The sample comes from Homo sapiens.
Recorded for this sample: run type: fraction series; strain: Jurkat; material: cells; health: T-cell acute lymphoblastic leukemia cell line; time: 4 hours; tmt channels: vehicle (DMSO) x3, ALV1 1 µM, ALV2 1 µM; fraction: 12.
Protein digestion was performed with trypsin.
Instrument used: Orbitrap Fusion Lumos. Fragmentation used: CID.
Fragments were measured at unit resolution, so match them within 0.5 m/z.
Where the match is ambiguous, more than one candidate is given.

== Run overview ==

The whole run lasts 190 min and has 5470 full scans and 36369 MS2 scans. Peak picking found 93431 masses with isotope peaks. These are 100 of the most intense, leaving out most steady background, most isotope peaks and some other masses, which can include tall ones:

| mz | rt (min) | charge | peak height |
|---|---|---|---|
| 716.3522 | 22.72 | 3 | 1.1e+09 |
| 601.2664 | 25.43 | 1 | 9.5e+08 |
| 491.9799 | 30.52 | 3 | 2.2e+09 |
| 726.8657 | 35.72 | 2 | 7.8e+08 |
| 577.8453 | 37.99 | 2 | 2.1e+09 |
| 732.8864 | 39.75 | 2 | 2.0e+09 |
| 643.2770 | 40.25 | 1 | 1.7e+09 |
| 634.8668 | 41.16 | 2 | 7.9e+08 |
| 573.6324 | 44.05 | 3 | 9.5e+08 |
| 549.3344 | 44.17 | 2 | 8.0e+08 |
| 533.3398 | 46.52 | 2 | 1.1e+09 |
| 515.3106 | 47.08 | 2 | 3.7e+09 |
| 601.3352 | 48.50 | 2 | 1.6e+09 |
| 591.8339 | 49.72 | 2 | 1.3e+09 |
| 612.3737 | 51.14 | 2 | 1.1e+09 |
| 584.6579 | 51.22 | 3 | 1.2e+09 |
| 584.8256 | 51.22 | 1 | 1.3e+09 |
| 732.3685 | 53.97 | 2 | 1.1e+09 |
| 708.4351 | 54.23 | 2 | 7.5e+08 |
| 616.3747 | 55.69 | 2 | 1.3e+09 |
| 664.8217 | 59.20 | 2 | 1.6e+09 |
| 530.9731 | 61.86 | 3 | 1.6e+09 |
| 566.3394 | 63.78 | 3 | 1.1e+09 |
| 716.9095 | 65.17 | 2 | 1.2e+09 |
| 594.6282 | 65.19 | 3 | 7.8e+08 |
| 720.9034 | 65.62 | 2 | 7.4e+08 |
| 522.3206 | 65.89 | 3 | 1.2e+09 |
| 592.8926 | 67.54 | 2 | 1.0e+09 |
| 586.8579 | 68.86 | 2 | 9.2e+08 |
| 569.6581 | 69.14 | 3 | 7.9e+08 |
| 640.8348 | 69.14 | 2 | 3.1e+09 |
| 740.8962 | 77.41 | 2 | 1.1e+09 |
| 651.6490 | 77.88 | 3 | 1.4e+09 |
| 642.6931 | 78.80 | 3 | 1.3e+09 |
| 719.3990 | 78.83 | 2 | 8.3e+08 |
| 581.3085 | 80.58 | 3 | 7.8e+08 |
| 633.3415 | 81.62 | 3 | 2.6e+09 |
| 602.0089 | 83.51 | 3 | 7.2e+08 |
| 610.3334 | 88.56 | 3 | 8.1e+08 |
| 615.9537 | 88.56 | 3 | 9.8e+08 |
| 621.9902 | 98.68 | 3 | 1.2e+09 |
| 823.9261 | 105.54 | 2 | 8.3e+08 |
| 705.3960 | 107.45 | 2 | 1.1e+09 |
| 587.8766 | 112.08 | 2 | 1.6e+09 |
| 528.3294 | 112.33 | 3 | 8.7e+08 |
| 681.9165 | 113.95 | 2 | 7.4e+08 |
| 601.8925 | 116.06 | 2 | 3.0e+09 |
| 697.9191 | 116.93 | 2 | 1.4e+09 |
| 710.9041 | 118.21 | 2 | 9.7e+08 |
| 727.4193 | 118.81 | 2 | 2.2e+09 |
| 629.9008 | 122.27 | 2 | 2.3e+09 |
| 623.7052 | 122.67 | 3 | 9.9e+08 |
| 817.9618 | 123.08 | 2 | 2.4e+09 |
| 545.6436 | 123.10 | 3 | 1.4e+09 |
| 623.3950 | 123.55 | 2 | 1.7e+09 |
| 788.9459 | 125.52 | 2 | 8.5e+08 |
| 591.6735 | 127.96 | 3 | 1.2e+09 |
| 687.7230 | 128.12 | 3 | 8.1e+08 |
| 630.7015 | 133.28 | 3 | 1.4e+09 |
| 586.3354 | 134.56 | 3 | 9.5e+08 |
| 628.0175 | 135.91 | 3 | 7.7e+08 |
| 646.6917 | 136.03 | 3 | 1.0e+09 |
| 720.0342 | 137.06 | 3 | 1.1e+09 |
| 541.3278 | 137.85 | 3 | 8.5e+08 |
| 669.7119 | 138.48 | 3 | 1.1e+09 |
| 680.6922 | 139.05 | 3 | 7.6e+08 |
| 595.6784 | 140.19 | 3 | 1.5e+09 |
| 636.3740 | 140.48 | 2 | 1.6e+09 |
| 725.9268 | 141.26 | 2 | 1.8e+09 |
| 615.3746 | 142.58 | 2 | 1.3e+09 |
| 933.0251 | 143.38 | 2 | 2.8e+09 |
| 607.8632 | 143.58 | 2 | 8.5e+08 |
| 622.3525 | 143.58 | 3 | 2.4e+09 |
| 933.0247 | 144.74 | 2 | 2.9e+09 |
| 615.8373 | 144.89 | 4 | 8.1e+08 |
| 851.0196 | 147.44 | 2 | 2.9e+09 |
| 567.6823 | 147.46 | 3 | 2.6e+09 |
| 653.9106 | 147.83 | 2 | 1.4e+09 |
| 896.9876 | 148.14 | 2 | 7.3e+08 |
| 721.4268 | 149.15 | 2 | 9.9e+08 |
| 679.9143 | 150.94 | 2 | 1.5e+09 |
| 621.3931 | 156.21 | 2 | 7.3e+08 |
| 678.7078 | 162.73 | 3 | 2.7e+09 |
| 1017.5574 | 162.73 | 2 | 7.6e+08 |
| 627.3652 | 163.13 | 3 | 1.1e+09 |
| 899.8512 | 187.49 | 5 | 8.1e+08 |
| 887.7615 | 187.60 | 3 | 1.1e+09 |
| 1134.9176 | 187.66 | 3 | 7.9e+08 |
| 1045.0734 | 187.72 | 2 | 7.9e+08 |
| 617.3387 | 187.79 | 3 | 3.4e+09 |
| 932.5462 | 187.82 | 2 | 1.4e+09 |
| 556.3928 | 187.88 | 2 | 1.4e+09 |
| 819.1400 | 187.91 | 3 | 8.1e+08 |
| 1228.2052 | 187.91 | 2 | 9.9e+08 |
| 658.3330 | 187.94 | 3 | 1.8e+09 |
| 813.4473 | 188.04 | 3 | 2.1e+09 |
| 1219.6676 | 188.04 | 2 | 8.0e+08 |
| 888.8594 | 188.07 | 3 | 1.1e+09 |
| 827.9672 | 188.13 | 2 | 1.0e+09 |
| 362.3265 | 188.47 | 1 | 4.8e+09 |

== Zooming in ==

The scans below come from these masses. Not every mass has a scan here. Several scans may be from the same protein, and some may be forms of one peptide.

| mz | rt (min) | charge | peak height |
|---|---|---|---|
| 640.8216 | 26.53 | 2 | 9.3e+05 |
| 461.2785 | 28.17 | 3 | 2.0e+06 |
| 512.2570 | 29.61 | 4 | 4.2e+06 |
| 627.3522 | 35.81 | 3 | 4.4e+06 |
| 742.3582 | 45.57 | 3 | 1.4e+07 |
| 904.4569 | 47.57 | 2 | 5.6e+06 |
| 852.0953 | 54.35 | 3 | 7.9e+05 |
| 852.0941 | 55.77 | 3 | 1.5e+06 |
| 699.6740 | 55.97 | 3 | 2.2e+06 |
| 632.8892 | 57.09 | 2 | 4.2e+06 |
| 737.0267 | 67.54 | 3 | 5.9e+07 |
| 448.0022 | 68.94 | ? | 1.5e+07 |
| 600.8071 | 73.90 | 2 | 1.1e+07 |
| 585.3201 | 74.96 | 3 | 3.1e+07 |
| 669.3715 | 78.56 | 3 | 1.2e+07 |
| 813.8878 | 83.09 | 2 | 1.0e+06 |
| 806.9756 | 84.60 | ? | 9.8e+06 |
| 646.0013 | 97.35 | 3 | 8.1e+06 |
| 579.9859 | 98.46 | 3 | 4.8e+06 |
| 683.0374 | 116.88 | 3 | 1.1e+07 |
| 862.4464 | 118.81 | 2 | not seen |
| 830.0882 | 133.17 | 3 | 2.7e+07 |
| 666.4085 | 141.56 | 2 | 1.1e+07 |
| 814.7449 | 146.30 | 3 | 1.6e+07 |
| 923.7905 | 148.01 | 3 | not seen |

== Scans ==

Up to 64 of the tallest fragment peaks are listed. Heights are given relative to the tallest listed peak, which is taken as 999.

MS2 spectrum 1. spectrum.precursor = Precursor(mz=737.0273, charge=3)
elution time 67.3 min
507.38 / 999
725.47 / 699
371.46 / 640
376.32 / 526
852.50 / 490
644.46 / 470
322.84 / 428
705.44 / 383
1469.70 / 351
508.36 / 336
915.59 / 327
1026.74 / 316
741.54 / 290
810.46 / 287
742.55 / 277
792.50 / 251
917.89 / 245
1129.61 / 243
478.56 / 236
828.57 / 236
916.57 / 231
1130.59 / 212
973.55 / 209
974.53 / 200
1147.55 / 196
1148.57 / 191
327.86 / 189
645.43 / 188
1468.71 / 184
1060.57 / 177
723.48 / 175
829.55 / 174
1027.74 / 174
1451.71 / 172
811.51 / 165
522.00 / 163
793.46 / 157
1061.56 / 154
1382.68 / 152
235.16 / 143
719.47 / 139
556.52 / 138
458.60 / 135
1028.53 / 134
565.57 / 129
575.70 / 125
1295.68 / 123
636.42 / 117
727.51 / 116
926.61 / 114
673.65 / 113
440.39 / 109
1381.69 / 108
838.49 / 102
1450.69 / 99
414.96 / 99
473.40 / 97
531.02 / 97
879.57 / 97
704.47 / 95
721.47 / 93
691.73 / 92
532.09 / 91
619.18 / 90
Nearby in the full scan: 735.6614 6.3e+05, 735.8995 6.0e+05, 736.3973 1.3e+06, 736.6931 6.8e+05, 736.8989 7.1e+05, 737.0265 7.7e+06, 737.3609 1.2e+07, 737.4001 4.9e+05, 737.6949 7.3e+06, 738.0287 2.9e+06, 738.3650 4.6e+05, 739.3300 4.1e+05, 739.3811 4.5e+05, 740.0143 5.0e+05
Annotation:
376.32	y1
507.38	y2
644.46	y3
322.84	y3 2+
741.54	y4
371.46	y4 2+
828.57	y5
414.96	y5 2+
915.59	y6
458.60	y6 2+
575.70	y8 2+
619.18	y9 2+
473.40	b2
636.42	b3
810.46	b5
973.55	b6
1060.57	b7
531.02	b7 2+
1147.55	b8
1381.69	b10
1468.71	b11
705.44	b4-H2O
792.50	b5-H2O
522.00	b7-H2O 2+
1129.61	b8-H2O
565.57	b8-H2O 2+
1450.69	b11-H2O
1451.71	b11-NH3
723.48	b4 or y4-H2O
508.36	y2 M+1
645.43	y3 M+1
916.57	y6 M+1
1130.59	b8-H2O M+1
Candidate peptides:
1. [TMT6plex]-ENYSSYSSFSSPHMK[TMT6plex]	very high, 99%
Source protein: DBIRD complex subunit ZNF326 (ZNF326, Q5BKZ1)

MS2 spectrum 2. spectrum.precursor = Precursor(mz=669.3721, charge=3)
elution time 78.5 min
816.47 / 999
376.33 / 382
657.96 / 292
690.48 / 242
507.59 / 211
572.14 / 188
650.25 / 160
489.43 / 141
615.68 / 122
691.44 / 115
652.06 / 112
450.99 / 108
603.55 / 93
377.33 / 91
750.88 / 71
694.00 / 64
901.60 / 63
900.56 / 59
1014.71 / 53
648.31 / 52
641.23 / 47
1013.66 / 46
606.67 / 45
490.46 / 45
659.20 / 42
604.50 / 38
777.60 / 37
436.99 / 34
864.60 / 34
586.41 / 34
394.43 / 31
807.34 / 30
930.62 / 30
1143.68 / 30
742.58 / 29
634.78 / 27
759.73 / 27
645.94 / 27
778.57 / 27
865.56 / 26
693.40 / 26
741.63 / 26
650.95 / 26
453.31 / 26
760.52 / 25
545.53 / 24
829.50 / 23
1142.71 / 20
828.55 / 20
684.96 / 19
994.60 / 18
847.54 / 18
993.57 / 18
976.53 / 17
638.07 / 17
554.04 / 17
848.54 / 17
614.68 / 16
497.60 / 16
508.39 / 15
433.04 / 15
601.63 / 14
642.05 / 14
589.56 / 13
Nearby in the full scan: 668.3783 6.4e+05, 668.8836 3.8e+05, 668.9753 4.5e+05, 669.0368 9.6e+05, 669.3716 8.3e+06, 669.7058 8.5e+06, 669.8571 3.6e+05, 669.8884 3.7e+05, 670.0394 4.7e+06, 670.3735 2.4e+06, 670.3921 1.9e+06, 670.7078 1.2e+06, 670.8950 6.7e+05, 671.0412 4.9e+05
Annotation:
376.33	y1
489.43	y2
603.55	y3
690.48	y4
777.60	y5
864.60	y6
993.57	y7
900.56	b6
450.99	b6 2+
1013.66	b7
507.59	b7 2+
1142.71	b8
572.14	b8 2+
615.68	b9 2+
586.41	y3-NH3
693.40	b11-H2O 2+
377.33	y1 M+1
490.46	y2 M+1
604.50	y3 M+1
691.44	y4 M+1
Candidate peptides:
1. [TMT6plex]-C[Carbamidomethyl]ATQPIIESSSNIK[TMT6plex]	very high, 99%
Source protein: Protein XRP2 (RP2, O75695)

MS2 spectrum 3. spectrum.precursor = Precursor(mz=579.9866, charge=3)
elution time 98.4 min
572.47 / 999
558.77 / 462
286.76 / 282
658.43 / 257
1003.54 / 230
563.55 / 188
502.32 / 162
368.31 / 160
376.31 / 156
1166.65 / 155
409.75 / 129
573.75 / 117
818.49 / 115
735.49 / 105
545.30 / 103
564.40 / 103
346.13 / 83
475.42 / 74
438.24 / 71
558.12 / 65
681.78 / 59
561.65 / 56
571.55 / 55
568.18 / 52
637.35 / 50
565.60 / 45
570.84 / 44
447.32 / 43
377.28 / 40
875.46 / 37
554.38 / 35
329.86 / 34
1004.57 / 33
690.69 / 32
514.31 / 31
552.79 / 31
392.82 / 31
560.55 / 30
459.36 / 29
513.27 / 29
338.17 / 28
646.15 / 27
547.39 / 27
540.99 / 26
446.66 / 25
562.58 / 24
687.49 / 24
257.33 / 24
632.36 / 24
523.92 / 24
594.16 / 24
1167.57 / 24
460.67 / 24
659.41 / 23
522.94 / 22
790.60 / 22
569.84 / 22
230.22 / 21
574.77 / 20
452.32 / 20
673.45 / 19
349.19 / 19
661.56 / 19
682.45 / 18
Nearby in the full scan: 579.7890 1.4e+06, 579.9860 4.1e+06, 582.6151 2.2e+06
Annotation:
376.31	y1
475.42	y2
572.47	y3
286.76	y3 2+
735.49	y4
368.31	y4 2+
540.99	y7 2+
545.30	b3
658.43	b4
818.49	b5
409.75	b5 2+
875.46	b6
438.24	b6 2+
1003.54	b7
502.32	b7 2+
1166.65	b8
632.36	b9 2+
377.28	y1 M+1
659.41	b4 M+1
1004.57	b7 M+1
1167.57	b8 M+1
Candidate peptides:
1. [TMT6plex]-SPMLC[Carbamidomethyl]GQYPVK[TMT6plex]	very high, 99%
Source protein: Nuclear factor of activated T-cells 5 (NFAT5, O94916)

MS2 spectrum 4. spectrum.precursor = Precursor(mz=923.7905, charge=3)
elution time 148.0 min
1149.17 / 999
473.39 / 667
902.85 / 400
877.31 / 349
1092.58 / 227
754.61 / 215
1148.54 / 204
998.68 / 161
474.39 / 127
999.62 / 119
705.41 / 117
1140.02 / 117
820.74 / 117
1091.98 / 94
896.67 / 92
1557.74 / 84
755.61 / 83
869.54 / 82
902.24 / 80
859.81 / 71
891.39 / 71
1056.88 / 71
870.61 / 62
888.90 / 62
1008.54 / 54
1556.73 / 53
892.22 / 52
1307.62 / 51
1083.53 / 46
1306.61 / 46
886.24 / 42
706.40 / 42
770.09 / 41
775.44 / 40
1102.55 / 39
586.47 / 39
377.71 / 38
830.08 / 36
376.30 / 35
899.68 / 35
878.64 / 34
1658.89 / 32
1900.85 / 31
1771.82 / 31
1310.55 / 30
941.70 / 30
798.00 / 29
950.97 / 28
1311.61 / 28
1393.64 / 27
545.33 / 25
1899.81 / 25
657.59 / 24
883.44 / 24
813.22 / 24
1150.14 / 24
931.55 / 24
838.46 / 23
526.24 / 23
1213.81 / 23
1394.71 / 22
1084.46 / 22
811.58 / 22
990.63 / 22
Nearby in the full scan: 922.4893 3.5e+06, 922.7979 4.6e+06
Annotation:
376.30	y1
473.39	y2
586.47	y3
657.59	y4
754.61	y5
869.54	y6
998.68	y7
1148.54	y19 2+
545.33	b3
705.41	b4
931.55	b6
1307.62	b10
1394.71	b11
1557.74	b12
1658.89	b13
830.08	b13 2+
1771.82	b14
950.97	b15 2+
1008.54	b16 2+
1092.58	b18 2+
820.74	b13-H2O 2+
877.31	b14-H2O 2+
1083.53	b18-H2O 2+
706.40	b4 M+1
755.61	y5 M+1
999.62	y7 M+1
Candidate peptides:
1. [TMT6plex]-EDAC[Carbamidomethyl]PEGN[Deamidated]GFSYTIEDPALPK[TMT6plex]	high, 90%
Source protein: Microcephalin (MCPH1, Q8NEM0)

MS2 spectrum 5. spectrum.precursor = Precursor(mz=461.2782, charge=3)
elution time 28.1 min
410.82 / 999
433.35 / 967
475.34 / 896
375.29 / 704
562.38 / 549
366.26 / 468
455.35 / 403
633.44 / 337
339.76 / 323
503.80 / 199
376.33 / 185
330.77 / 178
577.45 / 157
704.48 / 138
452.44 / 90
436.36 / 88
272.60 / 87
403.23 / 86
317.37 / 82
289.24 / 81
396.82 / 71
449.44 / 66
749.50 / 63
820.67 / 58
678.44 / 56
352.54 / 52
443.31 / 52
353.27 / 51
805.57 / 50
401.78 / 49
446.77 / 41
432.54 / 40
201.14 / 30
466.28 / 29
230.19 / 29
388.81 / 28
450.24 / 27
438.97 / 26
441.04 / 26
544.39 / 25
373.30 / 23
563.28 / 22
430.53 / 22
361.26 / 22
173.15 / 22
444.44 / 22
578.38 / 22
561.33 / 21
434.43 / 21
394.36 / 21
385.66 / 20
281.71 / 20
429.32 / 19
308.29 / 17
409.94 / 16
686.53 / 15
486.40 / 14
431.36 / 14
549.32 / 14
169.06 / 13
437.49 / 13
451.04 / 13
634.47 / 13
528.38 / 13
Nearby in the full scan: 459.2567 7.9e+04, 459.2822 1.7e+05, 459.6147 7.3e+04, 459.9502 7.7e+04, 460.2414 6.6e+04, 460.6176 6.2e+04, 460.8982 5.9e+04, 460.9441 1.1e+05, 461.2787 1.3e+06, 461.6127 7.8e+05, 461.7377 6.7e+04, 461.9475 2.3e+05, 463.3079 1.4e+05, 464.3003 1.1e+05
Annotation:
376.33	y1
433.35	y2
562.38	y3
633.44	y4
317.37	y4 2+
704.48	y5
805.57	y6
403.23	y6 2+
577.45	b3
289.24	b3 2+
678.44	b4
339.76	b4 2+
749.50	b5
375.29	b5 2+
820.67	b6
410.82	b6 2+
475.34	b7 2+
503.80	b8 2+
544.39	y3-H2O
330.77	b4-H2O 2+
366.26	b5-H2O 2+
436.36	a2
455.35	p-H2O 3+
434.43	y2 M+1
563.28	y3 M+1
578.38	b3 M+1
634.47	y4 M+1
Candidate peptides:
1. [TMT6plex]-PHITAAEGK[TMT6plex]	very high, 99%
Source protein: MICOS complex subunit MIC60 (IMMT, Q16891)

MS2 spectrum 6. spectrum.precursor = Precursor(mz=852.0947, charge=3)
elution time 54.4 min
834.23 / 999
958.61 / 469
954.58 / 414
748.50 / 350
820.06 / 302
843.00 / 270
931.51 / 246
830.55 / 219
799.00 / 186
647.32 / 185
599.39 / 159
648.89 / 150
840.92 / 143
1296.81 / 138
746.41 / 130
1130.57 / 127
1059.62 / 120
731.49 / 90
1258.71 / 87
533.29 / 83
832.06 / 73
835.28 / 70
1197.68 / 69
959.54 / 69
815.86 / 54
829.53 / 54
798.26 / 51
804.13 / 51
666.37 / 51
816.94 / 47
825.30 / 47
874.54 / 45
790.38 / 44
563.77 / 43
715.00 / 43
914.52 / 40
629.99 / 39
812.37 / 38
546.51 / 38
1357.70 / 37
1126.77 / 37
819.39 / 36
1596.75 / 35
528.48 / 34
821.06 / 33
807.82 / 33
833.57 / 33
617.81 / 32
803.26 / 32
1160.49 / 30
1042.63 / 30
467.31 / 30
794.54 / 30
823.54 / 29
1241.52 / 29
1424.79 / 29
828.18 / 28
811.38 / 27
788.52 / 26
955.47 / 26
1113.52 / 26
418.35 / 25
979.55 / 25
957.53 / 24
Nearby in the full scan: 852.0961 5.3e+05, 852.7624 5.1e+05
Annotation:
418.35	y3
533.29	y4
647.32	y5
746.41	y6
874.54	y7
931.51	y8
1059.62	y9
1130.57	y10
1258.71	y11
629.99	y11 2+
1357.70	y12
715.00	y13 2+
1596.75	y15
799.00	y15 2+
731.49	b5
830.55	b6
958.61	b7
1126.77	b9
1197.68	b10
599.39	b10 2+
1296.81	b11
648.89	b11 2+
1424.79	b12
748.50	b13 2+
840.92	b15 2+
954.58	b17 2+
914.52	y8-NH3
1042.63	y9-NH3
832.06	b15-H2O 2+
959.54	b7 M+1
Candidate peptides:
1. [TMT6plex]-TAS[Formyl]DVVQPAAVQAQGQVNDENR	low, 45%
2. [TMT6plex]-T[Formyl]ASDVVQPAAVQAQGQVNDENR	low, 40%
The fragments leave the site open.
Source protein: Protein LSM14 homolog B (LSM14B, Q9BX40)

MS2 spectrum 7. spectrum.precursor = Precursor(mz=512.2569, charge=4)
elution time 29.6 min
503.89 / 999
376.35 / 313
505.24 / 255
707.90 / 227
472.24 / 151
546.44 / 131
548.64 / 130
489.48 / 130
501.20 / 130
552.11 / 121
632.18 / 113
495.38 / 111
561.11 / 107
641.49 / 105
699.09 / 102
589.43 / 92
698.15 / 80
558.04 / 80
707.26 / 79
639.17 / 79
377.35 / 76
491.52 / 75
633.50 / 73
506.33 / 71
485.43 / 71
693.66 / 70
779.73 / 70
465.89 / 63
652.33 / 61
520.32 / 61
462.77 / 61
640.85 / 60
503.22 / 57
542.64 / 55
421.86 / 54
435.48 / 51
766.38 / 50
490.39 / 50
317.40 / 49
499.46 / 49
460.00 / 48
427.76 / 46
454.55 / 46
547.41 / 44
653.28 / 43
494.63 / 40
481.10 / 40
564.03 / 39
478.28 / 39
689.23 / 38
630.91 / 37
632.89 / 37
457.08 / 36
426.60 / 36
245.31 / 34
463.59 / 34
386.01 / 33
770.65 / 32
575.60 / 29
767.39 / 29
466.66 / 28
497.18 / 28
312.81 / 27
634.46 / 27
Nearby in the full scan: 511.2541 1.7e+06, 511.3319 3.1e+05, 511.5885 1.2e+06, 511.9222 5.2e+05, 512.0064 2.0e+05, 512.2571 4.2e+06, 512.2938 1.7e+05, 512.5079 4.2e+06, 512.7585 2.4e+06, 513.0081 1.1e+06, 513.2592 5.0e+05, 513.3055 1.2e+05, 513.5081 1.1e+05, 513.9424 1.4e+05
Annotation:
376.35	y1
489.48	y2
546.44	y3
633.50	y4
503.89	y7 2+
561.11	y8 2+
505.24	b2
652.33	b3
766.38	b4
589.43	b7 2+
472.24	b9 3+
501.20	b10 3+
377.35	y1 M+1
490.39	y2 M+1
506.33	b2 M+1
547.41	y3 M+1
634.46	y4 M+1
767.39	b4 M+1
Candidate peptides:
1. [TMT6plex]-C[Carbamidomethyl]DFNC[Carbamidomethyl]NHVHSGLK[TMT6plex]	very high, 99%
Source protein: F-box only protein 5 (FBXO5, Q9UKT4)

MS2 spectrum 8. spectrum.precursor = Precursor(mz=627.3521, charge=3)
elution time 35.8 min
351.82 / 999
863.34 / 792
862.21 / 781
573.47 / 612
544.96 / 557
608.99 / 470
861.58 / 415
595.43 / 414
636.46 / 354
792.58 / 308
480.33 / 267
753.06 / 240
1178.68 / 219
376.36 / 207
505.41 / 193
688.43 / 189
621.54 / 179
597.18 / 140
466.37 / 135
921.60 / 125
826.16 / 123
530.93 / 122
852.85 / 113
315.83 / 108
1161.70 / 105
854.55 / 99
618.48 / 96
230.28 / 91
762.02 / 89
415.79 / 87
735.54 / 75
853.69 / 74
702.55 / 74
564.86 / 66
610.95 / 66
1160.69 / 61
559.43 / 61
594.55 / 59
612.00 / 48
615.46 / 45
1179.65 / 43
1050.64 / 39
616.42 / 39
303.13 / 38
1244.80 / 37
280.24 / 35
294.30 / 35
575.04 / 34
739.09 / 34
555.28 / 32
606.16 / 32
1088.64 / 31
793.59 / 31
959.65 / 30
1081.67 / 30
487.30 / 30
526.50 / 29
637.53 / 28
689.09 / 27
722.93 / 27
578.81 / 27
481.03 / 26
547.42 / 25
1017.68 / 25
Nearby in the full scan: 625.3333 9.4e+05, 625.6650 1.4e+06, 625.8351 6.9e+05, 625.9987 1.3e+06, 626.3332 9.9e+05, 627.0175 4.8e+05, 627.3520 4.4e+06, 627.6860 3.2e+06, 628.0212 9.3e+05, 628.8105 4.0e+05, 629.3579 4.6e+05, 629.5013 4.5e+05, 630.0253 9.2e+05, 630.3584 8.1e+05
Annotation:
376.36	y1
505.41	y2
636.46	y3
735.54	y4
792.58	y5
921.60	y6
1050.64	y7
1178.68	y8
294.30	b1 2+
702.55	b2
351.82	b2 2+
415.79	b3 2+
959.65	b4
480.33	b4 2+
1088.64	b5
544.96	b5 2+
573.47	b6 2+
1244.80	b7
688.43	b8 2+
753.06	b9 2+
487.30	y2-H2O
618.48	y3-H2O
1160.69	y8-H2O
559.43	a1
621.54	p-H2O 3+
637.53	y3 M+1
793.59	y5 M+1
1179.65	y8 M+1
Candidate peptides:
1. [TMT6plex]-K[TMT6plex]DQEEGVMEK[TMT6plex]	very high, 99%
Source protein: Metal cation symporter ZIP14 (SLC39A14, Q15043)

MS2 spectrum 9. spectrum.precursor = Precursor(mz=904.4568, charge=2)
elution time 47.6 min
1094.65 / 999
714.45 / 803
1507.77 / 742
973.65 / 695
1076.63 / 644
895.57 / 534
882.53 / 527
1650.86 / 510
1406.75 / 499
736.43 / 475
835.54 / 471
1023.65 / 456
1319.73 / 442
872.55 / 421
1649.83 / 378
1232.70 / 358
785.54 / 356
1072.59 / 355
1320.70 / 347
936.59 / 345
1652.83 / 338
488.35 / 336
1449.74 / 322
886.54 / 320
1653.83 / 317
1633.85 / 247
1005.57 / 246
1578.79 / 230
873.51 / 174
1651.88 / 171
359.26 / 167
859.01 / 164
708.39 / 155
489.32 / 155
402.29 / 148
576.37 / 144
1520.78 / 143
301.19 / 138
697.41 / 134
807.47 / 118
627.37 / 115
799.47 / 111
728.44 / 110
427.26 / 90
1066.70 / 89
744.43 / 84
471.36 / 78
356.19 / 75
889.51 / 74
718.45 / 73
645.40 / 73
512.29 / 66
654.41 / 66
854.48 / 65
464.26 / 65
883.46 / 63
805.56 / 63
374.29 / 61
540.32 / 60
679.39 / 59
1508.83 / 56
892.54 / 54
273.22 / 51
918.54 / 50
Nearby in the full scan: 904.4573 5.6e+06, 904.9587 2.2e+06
Annotation:
359.26	y3
488.35	y4
714.45	y6
785.54	y7
872.55	y8
973.65	y9
1072.59	y10
1232.70	y11
1319.73	y12
1406.75	y13
1507.77	y14
301.19	b1
402.29	b2
576.37	b4
736.43	b5
835.54	b6
936.59	b7
1023.65	b8
1094.65	b9
1449.74	b12
1520.78	b13
1633.85	b14
697.41	y6-NH3
854.48	y8-H2O
718.45	b5-H2O
918.54	b7-H2O
1005.57	b8-H2O
1076.63	b9-H2O
273.22	a1
374.29	a2
708.39	a5
807.47	a6
1066.70	a9
895.57	p-H2O 2+
873.51	y8 M+1
1508.83	y14 M+1
Candidate peptides:
1. [TMT6plex]-ATSSC[Carbamidomethyl]VTSAPEEALR	very high, 99%
Source protein: Microcephalin (MCPH1, Q8NEM0)

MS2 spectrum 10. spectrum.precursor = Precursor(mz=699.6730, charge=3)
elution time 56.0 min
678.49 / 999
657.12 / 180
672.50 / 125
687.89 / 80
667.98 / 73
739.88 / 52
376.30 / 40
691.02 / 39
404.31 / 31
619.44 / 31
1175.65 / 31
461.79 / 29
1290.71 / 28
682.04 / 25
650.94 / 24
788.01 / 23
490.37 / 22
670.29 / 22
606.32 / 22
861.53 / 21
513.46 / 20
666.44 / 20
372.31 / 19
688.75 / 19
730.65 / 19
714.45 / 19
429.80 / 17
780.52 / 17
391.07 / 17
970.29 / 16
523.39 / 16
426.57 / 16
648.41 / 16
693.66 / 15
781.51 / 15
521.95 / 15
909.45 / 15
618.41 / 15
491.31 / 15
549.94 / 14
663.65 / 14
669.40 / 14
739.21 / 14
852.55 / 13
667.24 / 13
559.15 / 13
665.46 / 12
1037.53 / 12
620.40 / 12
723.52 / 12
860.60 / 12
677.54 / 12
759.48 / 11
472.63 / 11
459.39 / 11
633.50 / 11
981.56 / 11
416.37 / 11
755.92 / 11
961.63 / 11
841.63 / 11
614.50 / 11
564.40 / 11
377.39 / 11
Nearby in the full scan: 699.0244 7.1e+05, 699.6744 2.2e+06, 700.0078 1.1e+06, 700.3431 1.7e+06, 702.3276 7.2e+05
Annotation:
376.30	y1
670.29	y3
404.31	y4 2+
461.79	y5 2+
619.44	y8 2+
1175.65	b9
1290.71	b10
788.01	b12 2+
861.53	b13 2+
377.39	y1 M+1
Candidate peptides:
1. [TMT6plex]-DVMEGVTVDDHM[Oxidation]M[Oxidation]K[TMT6plex]	high, 90%
Source protein: DBIRD complex subunit ZNF326 (ZNF326, Q5BKZ1)

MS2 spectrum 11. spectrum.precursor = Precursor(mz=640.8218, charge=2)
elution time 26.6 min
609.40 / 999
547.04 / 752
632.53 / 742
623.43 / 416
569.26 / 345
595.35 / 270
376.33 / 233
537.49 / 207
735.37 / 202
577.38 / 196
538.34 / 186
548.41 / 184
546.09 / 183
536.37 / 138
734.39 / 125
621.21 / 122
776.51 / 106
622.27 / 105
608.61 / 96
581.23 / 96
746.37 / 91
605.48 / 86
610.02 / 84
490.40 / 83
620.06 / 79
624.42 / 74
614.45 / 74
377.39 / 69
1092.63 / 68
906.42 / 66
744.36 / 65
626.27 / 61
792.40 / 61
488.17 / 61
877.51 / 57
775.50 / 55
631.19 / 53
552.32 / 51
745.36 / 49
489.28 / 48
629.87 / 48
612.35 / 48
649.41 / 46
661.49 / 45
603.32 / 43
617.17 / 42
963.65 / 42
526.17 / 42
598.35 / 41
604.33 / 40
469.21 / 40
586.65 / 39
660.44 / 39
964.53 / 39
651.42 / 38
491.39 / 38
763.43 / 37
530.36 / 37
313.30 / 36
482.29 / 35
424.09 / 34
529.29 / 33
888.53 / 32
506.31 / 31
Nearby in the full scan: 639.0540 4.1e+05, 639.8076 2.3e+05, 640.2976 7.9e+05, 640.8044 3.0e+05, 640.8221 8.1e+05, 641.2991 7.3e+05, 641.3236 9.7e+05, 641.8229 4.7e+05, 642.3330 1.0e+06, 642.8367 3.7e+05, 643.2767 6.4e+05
Annotation:
376.33	y1
490.40	y2
660.44	y4
775.50	y5
963.65	y7
482.29	y7 2+
506.31	b4
621.21	b5
734.39	b6
529.29	y3-H2O
530.36	y3-NH3
537.49	y8-H2O 2+
488.17	b4-H2O
603.32	b5-H2O
377.39	y1 M+1
Candidate peptides:
1. [Acetyl]-M[Oxidation]QSTDLGNK[TMT6plex]	very high, 99%
Source protein: TBC1 domain family member 31 (TBC1D31, Q96DN5)

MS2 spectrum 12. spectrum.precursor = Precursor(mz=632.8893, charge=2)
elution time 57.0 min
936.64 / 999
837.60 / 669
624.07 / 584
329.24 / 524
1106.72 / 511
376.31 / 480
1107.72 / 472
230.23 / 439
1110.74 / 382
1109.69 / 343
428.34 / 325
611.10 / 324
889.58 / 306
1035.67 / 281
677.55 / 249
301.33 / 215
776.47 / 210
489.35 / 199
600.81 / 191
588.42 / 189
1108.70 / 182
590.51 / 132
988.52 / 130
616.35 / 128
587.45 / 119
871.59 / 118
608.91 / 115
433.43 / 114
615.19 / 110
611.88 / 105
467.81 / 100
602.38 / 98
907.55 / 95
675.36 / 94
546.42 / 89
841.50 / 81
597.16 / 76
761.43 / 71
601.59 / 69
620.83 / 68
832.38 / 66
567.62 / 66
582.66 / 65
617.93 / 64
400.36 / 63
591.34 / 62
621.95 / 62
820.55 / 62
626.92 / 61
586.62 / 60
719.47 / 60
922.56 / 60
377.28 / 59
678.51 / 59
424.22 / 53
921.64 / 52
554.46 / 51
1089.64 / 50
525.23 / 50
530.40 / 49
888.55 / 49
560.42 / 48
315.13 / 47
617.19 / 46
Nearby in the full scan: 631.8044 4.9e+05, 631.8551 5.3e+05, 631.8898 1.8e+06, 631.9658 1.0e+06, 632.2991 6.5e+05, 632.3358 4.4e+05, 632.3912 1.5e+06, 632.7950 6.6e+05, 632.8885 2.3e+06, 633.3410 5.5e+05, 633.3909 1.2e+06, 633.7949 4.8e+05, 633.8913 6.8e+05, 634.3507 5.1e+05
Annotation:
376.31	y1
489.35	y2
590.51	y3
677.55	y4
837.60	y5
936.64	y6
329.24	b1
428.34	b2
588.42	b3
675.36	b4
776.47	b5
889.58	b6
820.55	y5-NH3
871.59	b6-H2O
301.33	a1
400.36	a2
560.42	a3
624.07	p-H2O 2+
377.28	y1 M+1
591.34	y3 M+1
678.51	y4 M+1
Candidate peptides:
1. [TMT6plex]-VVC[Carbamidomethyl]STLK[TMT6plex]	very high, 99%
Source protein: F-box only protein 5 (FBXO5, Q9UKT4)

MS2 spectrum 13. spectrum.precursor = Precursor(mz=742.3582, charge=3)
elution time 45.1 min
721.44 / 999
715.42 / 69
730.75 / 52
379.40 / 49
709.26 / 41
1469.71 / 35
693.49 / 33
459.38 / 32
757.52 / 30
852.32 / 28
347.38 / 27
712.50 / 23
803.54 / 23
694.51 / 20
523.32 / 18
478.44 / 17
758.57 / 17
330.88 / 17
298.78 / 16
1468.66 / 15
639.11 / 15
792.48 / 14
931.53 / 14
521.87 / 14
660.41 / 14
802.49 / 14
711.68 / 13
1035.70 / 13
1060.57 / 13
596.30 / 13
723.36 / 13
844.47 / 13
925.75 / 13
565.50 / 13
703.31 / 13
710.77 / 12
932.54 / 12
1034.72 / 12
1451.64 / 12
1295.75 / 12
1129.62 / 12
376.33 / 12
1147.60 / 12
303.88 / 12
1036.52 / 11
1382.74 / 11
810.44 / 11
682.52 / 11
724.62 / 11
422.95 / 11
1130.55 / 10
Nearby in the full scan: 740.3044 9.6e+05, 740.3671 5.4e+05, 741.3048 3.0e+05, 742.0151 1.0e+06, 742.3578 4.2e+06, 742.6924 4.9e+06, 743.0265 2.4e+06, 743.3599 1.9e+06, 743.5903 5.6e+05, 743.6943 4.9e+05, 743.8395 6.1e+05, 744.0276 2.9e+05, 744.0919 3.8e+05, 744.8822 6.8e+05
Relative to scan 1, the neutral mass is about 15.99 Da heavier. Shared peaks include that scan's b11. Moved by the same mass, divided by the ion's charge: that scan's y4 to 757.52, y4 2+ to 379.40.
Annotation:
757.52	y4
379.40	y4 2+
1468.66	b11
852.32	b13 2+
758.57	y4 M+1
Candidate peptides:
1. [TMT6plex]-ENYSSYSSFSSPHM[Oxidation]K[TMT6plex]	high, 90%
Source protein: DBIRD complex subunit ZNF326 (ZNF326, Q5BKZ1)

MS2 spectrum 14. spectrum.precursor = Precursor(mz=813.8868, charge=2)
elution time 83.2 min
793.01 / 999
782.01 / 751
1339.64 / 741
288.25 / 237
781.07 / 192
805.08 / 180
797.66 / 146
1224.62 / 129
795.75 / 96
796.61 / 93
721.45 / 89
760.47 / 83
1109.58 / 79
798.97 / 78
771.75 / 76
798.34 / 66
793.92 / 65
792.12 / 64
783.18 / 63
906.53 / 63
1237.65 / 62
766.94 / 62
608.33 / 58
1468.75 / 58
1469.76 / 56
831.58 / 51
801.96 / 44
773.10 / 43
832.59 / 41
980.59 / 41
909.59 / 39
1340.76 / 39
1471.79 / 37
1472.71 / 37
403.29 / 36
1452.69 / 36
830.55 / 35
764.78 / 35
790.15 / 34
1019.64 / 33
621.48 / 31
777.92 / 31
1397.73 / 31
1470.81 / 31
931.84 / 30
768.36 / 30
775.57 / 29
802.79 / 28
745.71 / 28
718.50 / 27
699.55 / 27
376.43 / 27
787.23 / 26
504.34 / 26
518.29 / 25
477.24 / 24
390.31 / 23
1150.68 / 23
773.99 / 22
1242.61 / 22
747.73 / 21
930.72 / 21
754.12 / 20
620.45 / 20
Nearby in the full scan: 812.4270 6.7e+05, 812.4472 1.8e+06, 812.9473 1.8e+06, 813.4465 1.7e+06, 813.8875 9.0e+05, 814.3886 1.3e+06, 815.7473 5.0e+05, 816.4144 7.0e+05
Annotation:
288.25	y2
403.29	y3
518.29	y4
718.50	y6
906.53	y8
1019.64	y9
1150.68	y10
1237.65	y11
390.31	b1
477.24	b2
608.33	b3
721.45	b4
909.59	b6
980.59	b7
1109.58	b8
1224.62	b9
1339.64	b10
1452.69	b11
805.08	p-H2O 2+
1340.76	b10 M+1
Candidate peptides:
1. [TMT6plex]-C[Carbamidomethyl]SMLSTAEDDIR	very high, 99%
Source protein: Protein DBF4 homolog A (DBF4, Q9UBU7)

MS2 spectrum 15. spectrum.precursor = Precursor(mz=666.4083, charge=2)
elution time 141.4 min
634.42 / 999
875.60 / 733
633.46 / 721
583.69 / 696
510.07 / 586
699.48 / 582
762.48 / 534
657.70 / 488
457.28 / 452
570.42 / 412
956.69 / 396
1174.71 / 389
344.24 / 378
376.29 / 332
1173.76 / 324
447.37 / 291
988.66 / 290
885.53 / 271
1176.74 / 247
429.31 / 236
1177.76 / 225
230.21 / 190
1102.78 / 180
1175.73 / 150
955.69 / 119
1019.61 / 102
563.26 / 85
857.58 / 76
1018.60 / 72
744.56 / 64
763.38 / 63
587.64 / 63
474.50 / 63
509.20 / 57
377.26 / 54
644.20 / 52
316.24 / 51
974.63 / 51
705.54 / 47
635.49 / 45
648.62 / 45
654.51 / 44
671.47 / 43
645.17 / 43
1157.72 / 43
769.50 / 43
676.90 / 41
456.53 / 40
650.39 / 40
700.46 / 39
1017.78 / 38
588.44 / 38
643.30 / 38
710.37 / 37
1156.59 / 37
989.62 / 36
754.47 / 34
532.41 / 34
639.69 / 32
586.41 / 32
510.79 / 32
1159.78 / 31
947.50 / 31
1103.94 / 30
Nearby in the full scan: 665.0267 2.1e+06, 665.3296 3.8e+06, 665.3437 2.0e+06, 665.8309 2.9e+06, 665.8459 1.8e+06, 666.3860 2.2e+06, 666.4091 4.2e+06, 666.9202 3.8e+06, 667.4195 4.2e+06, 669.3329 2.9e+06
Annotation:
376.29	y1
447.37	y2
633.46	y3
762.48	y4
875.60	y5
988.66	y6
344.24	b1
457.28	b2
570.42	b3
699.48	b4
885.53	b5
956.69	b6
744.56	y4-H2O
316.24	a1
671.47	a4
429.31	a2 or y2-H2O
657.70	p-H2O 2+
377.26	y1 M+1
700.46	b4 M+1
763.38	y4 M+1
989.62	y6 M+1
Candidate peptides:
1. [TMT6plex]-NILEWAK[TMT6plex]	very high, 99%
Source protein: RWD domain-containing protein 2B (RWDD2B, P57060)

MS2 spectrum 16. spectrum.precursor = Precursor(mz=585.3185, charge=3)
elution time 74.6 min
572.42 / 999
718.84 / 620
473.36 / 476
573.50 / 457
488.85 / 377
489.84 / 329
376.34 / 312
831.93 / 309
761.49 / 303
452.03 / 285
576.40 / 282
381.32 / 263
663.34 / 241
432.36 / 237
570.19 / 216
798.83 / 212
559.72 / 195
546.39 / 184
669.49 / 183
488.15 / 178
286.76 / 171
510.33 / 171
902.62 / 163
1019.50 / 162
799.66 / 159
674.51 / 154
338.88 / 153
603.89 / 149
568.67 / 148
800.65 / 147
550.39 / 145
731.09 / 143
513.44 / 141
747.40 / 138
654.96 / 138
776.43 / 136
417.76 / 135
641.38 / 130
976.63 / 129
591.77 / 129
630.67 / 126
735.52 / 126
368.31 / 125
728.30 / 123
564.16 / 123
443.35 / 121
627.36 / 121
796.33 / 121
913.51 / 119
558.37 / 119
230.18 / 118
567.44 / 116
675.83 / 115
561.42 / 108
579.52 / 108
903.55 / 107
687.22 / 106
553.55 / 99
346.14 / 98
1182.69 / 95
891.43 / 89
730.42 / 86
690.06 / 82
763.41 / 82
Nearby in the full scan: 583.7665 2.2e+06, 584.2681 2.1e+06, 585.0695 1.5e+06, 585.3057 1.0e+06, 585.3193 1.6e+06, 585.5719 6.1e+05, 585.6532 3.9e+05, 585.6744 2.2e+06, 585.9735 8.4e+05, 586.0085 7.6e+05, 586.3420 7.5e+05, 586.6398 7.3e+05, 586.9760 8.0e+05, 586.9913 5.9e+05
Relative to scan 3, this peptide measures about 16.00 Da heavier. The peaks in common include that scan's y1, y3, y3 2+, y4 and y4 2+. Shifted by that mass, divided by the ion's charge: that scan's b3 to 561.42, b4 to 674.51, b5 2+ to 417.76, b6 to 891.43, b7 to 1019.50.
Annotation:
376.34	y1
572.42	y3
286.76	y3 2+
735.52	y4
368.31	y4 2+
432.36	y5 2+
561.42	b3
674.51	b4
417.76	b5 2+
891.43	b6
1019.50	b7
510.33	b7 2+
1182.69	b8
591.77	b8 2+
690.06	b10 2+
579.52	p-H2O 3+
573.50	y3 M+1
Candidate peptides:
1. [TMT6plex]-SPM[Oxidation]LC[Carbamidomethyl]GQYPVK[TMT6plex]	very high, 99%
Source protein: Nuclear factor of activated T-cells 5 (NFAT5, O94916)

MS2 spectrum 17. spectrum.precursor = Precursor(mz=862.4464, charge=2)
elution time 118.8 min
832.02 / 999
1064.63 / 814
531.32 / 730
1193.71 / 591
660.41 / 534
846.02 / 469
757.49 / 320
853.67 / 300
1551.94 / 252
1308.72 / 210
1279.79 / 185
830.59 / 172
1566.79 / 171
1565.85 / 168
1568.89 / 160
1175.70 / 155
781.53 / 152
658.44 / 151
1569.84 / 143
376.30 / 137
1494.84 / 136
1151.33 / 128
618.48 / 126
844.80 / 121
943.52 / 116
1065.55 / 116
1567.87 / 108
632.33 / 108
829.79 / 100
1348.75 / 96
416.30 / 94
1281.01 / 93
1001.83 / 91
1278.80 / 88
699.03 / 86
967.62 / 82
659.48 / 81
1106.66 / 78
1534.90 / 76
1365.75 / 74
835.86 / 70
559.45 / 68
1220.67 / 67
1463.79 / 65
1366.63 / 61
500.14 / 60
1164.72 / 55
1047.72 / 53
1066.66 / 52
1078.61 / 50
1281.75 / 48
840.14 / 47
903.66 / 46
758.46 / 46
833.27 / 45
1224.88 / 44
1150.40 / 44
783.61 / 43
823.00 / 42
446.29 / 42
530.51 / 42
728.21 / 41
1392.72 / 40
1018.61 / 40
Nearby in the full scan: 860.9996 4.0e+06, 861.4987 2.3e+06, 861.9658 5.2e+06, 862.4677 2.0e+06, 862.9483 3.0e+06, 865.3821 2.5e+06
Annotation:
376.30	y1
618.48	y3
781.53	y4
967.62	y5
1064.63	y6
1193.71	y7
1308.72	y8
416.30	b1
531.32	b2
660.41	b3
757.49	b4
943.52	b5
1106.66	b6
1220.67	b7
1348.75	b8
1047.72	y6-NH3
1175.70	y7-H2O
632.33	a3
1078.61	a6
853.67	p-H2O 2+
758.46	b4 M+1
1065.55	y6 M+1
Candidate peptides:
1. [TMT6plex]-WDEPWYNQK[TMT6plex]	very high, 99%
Source protein: Phospholipid-transporting ATPase IF (ATP11B, Q9Y2G3)

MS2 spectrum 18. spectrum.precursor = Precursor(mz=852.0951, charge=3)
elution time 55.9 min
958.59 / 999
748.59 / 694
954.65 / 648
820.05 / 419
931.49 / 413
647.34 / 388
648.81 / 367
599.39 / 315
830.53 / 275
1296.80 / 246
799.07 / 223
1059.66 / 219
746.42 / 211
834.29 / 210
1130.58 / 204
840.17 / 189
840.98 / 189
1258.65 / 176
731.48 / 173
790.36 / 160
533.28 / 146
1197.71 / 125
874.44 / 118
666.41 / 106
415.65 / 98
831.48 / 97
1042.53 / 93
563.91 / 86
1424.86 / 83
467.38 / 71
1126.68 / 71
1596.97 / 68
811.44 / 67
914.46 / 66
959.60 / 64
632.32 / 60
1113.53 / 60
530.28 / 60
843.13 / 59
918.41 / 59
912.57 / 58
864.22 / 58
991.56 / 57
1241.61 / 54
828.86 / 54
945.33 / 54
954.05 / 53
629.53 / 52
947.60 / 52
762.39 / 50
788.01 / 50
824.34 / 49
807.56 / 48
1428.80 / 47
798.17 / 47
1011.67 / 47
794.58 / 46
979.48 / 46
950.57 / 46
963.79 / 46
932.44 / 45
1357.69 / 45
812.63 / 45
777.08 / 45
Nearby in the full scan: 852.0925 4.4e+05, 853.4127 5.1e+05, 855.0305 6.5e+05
Annotation:
533.28	y4
647.34	y5
746.42	y6
874.44	y7
931.49	y8
1059.66	y9
530.28	y9 2+
1130.58	y10
1258.65	y11
1357.69	y12
1428.80	y13
1596.97	y15
799.07	y15 2+
912.57	y17 2+
632.32	b4
731.48	b5
830.53	b6
958.59	b7
1126.68	b9
563.91	b9 2+
1197.71	b10
599.39	b10 2+
1296.80	b11
648.81	b11 2+
1424.86	b12
748.59	b13 2+
840.98	b15 2+
954.65	b17 2+
1011.67	b18 2+
914.46	y8-NH3
1042.53	y9-NH3
1113.53	y10-NH3
1241.61	y11-NH3
831.48	b6 M+1
932.44	y8 M+1
959.60	b7 M+1
Candidate peptides:
1. [TMT6plex]-TAS[Formyl]DVVQPAAVQAQGQVNDENR	low, 45%
2. [TMT6plex]-T[Formyl]ASDVVQPAAVQAQGQVNDENR	low, 40%
The fragments leave the site open.
Source protein: Protein LSM14 homolog B (LSM14B, Q9BX40)

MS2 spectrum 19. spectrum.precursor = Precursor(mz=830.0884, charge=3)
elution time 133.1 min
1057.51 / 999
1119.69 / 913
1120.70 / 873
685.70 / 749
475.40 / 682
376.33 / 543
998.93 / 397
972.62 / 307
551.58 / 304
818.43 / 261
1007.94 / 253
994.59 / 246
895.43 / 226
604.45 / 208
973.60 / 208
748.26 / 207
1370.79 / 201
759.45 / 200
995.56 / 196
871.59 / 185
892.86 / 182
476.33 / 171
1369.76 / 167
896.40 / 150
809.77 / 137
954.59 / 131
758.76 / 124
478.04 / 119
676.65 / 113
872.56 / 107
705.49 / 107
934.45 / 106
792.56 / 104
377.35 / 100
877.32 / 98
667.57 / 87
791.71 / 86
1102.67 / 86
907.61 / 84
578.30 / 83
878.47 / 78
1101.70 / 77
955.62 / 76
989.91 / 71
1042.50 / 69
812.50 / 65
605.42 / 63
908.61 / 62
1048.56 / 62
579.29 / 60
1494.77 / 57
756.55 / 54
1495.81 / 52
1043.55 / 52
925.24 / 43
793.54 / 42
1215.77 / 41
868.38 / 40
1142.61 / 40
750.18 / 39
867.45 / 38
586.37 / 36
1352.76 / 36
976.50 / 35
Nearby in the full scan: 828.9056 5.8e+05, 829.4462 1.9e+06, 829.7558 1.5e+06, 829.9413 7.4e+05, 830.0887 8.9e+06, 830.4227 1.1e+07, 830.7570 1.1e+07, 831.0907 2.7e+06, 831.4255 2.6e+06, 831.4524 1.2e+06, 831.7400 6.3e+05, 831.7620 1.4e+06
Annotation:
376.33	y1
475.40	y2
604.45	y3
705.49	y4
792.56	y5
907.61	y6
994.59	y7
1369.76	y10
685.70	y10 2+
758.76	y11 2+
809.77	y12 2+
586.37	b3
871.59	b6
972.62	b7
1119.69	b8
1494.77	b11
748.26	b11 2+
791.71	b12 2+
892.86	b14 2+
976.50	y7-H2O
1352.76	y10-NH3
954.59	b7-H2O
1101.70	b8-H2O
1102.67	b8-NH3
377.35	y1 M+1
476.33	y2 M+1
605.42	y3 M+1
793.54	y5 M+1
872.56	b6 M+1
908.61	y6 M+1
973.60	b7 M+1
995.56	y7 M+1
1495.81	b11 M+1
Candidate peptides:
1. [TMT6plex]-QVEDGLTFPDYSDSTEVK[TMT6plex]	very high, 99%
Source protein: Lysine-specific demethylase 4A (KDM4A, O75164)

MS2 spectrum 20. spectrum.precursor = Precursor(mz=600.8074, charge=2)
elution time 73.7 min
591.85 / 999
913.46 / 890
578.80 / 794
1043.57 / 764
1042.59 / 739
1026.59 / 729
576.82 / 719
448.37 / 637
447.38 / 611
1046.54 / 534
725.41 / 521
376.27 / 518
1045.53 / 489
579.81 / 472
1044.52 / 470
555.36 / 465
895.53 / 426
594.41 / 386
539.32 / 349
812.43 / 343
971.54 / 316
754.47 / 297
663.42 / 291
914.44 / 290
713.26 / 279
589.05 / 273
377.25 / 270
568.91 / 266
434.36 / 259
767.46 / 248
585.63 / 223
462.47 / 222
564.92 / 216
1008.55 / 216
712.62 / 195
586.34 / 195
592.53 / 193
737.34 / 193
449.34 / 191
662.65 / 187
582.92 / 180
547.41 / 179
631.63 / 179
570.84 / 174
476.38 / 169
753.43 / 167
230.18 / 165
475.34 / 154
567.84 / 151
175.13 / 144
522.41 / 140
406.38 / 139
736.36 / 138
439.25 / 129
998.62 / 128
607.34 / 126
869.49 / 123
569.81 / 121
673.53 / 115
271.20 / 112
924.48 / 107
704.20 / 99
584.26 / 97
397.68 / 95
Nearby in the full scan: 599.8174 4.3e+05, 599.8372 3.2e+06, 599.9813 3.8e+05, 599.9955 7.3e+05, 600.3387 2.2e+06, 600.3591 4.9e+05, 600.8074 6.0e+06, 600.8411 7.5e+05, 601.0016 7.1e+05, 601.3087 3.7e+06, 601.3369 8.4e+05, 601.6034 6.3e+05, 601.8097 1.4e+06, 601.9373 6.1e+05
Annotation:
175.13	y1
476.38	y4
607.34	y5
767.46	y6
914.44	y7
434.36	b2
594.41	b3
725.41	b4
812.43	b5
913.46	b6
1026.59	b7
271.20	y2-NH3
1008.55	b7-H2O
406.38	a2
591.85	p-H2O 2+
Candidate peptides:
1. [TMT6plex]-GFC[Carbamidomethyl]MSTLR	very high, 99%
Source protein: WD repeat-containing protein 48 (WDR48, Q8TAF3)

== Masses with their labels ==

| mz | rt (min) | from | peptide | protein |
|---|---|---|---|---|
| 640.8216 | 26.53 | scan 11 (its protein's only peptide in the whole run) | [Acetyl]-M[Oxidation]QSTDLGNK[TMT6plex] | TBC1D31 (rests on one peptide) |
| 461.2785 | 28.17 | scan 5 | [TMT6plex]-PHITAAEGK[TMT6plex] | IMMT |
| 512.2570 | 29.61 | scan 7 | [TMT6plex]-C[Carbamidomethyl]DFNC[Carbamidomethyl]NHVHSGLK[TMT6plex] | FBXO5 |
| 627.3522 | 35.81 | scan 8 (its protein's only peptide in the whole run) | [TMT6plex]-K[TMT6plex]DQEEGVMEK[TMT6plex] | SLC39A14 (rests on one peptide) |
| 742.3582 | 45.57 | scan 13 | [TMT6plex]-ENYSSYSSFSSPHM[Oxidation]K[TMT6plex] | ZNF326 |
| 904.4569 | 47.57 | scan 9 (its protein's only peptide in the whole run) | [TMT6plex]-ATSSC[Carbamidomethyl]VTSAPEEALR | MCPH1 (rests on one peptide) |
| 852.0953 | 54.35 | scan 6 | [TMT6plex]-TAS[Formyl]DVVQPAAVQAQGQVNDENR (site uncertain) | LSM14B |
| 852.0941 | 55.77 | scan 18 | [TMT6plex]-TAS[Formyl]DVVQPAAVQAQGQVNDENR (site uncertain) | LSM14B |
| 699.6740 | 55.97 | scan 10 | [TMT6plex]-DVMEGVTVDDHM[Oxidation]M[Oxidation]K[TMT6plex] | ZNF326 |
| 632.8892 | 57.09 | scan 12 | [TMT6plex]-VVC[Carbamidomethyl]STLK[TMT6plex] | FBXO5 |
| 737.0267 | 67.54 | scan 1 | [TMT6plex]-ENYSSYSSFSSPHMK[TMT6plex] | ZNF326 |
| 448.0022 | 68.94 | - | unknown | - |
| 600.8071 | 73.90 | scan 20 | [TMT6plex]-GFC[Carbamidomethyl]MSTLR | WDR48 |
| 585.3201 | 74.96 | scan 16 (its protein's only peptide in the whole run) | [TMT6plex]-SPM[Oxidation]LC[Carbamidomethyl]GQYPVK[TMT6plex] | NFAT5 (rests on one peptide) |
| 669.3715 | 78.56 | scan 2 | [TMT6plex]-C[Carbamidomethyl]ATQPIIESSSNIK[TMT6plex] | RP2 |
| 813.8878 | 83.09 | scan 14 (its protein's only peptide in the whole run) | [TMT6plex]-C[Carbamidomethyl]SMLSTAEDDIR | DBF4 (rests on one peptide) |
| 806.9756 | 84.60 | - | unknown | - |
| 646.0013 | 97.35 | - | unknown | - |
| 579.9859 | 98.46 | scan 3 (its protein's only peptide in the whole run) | [TMT6plex]-SPMLC[Carbamidomethyl]GQYPVK[TMT6plex] | NFAT5 (rests on one peptide) |
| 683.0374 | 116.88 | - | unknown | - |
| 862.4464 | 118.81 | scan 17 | [TMT6plex]-WDEPWYNQK[TMT6plex] | ATP11B |
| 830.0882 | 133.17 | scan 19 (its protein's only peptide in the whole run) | [TMT6plex]-QVEDGLTFPDYSDSTEVK[TMT6plex] | KDM4A (rests on one peptide) |
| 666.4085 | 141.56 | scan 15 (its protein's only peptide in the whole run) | [TMT6plex]-NILEWAK[TMT6plex] | RWDD2B (rests on one peptide) |
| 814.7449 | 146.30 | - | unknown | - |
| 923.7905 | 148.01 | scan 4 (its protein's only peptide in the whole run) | [TMT6plex]-EDAC[Carbamidomethyl]PEGN[Deamidated]GFSYTIEDPALPK[TMT6plex] | MCPH1 (rests on one peptide) |

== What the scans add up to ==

- Scans 1, 10 and 13: 2 peptides of DBIRD complex subunit ZNF326 (ZNF326, Q5BKZ1). These scans cover residues 152-166 and 388-401 of its 582 residues.
- Scans 4 and 9: 2 peptides of Microcephalin (MCPH1, Q8NEM0). These scans cover residues 494-508 and 516-536 of its 835 residues.
- Scans 7 and 12: 2 peptides of F-box only protein 5 (FBXO5, Q9UKT4). These scans cover residues 49-61 and 200-206 of its 447 residues.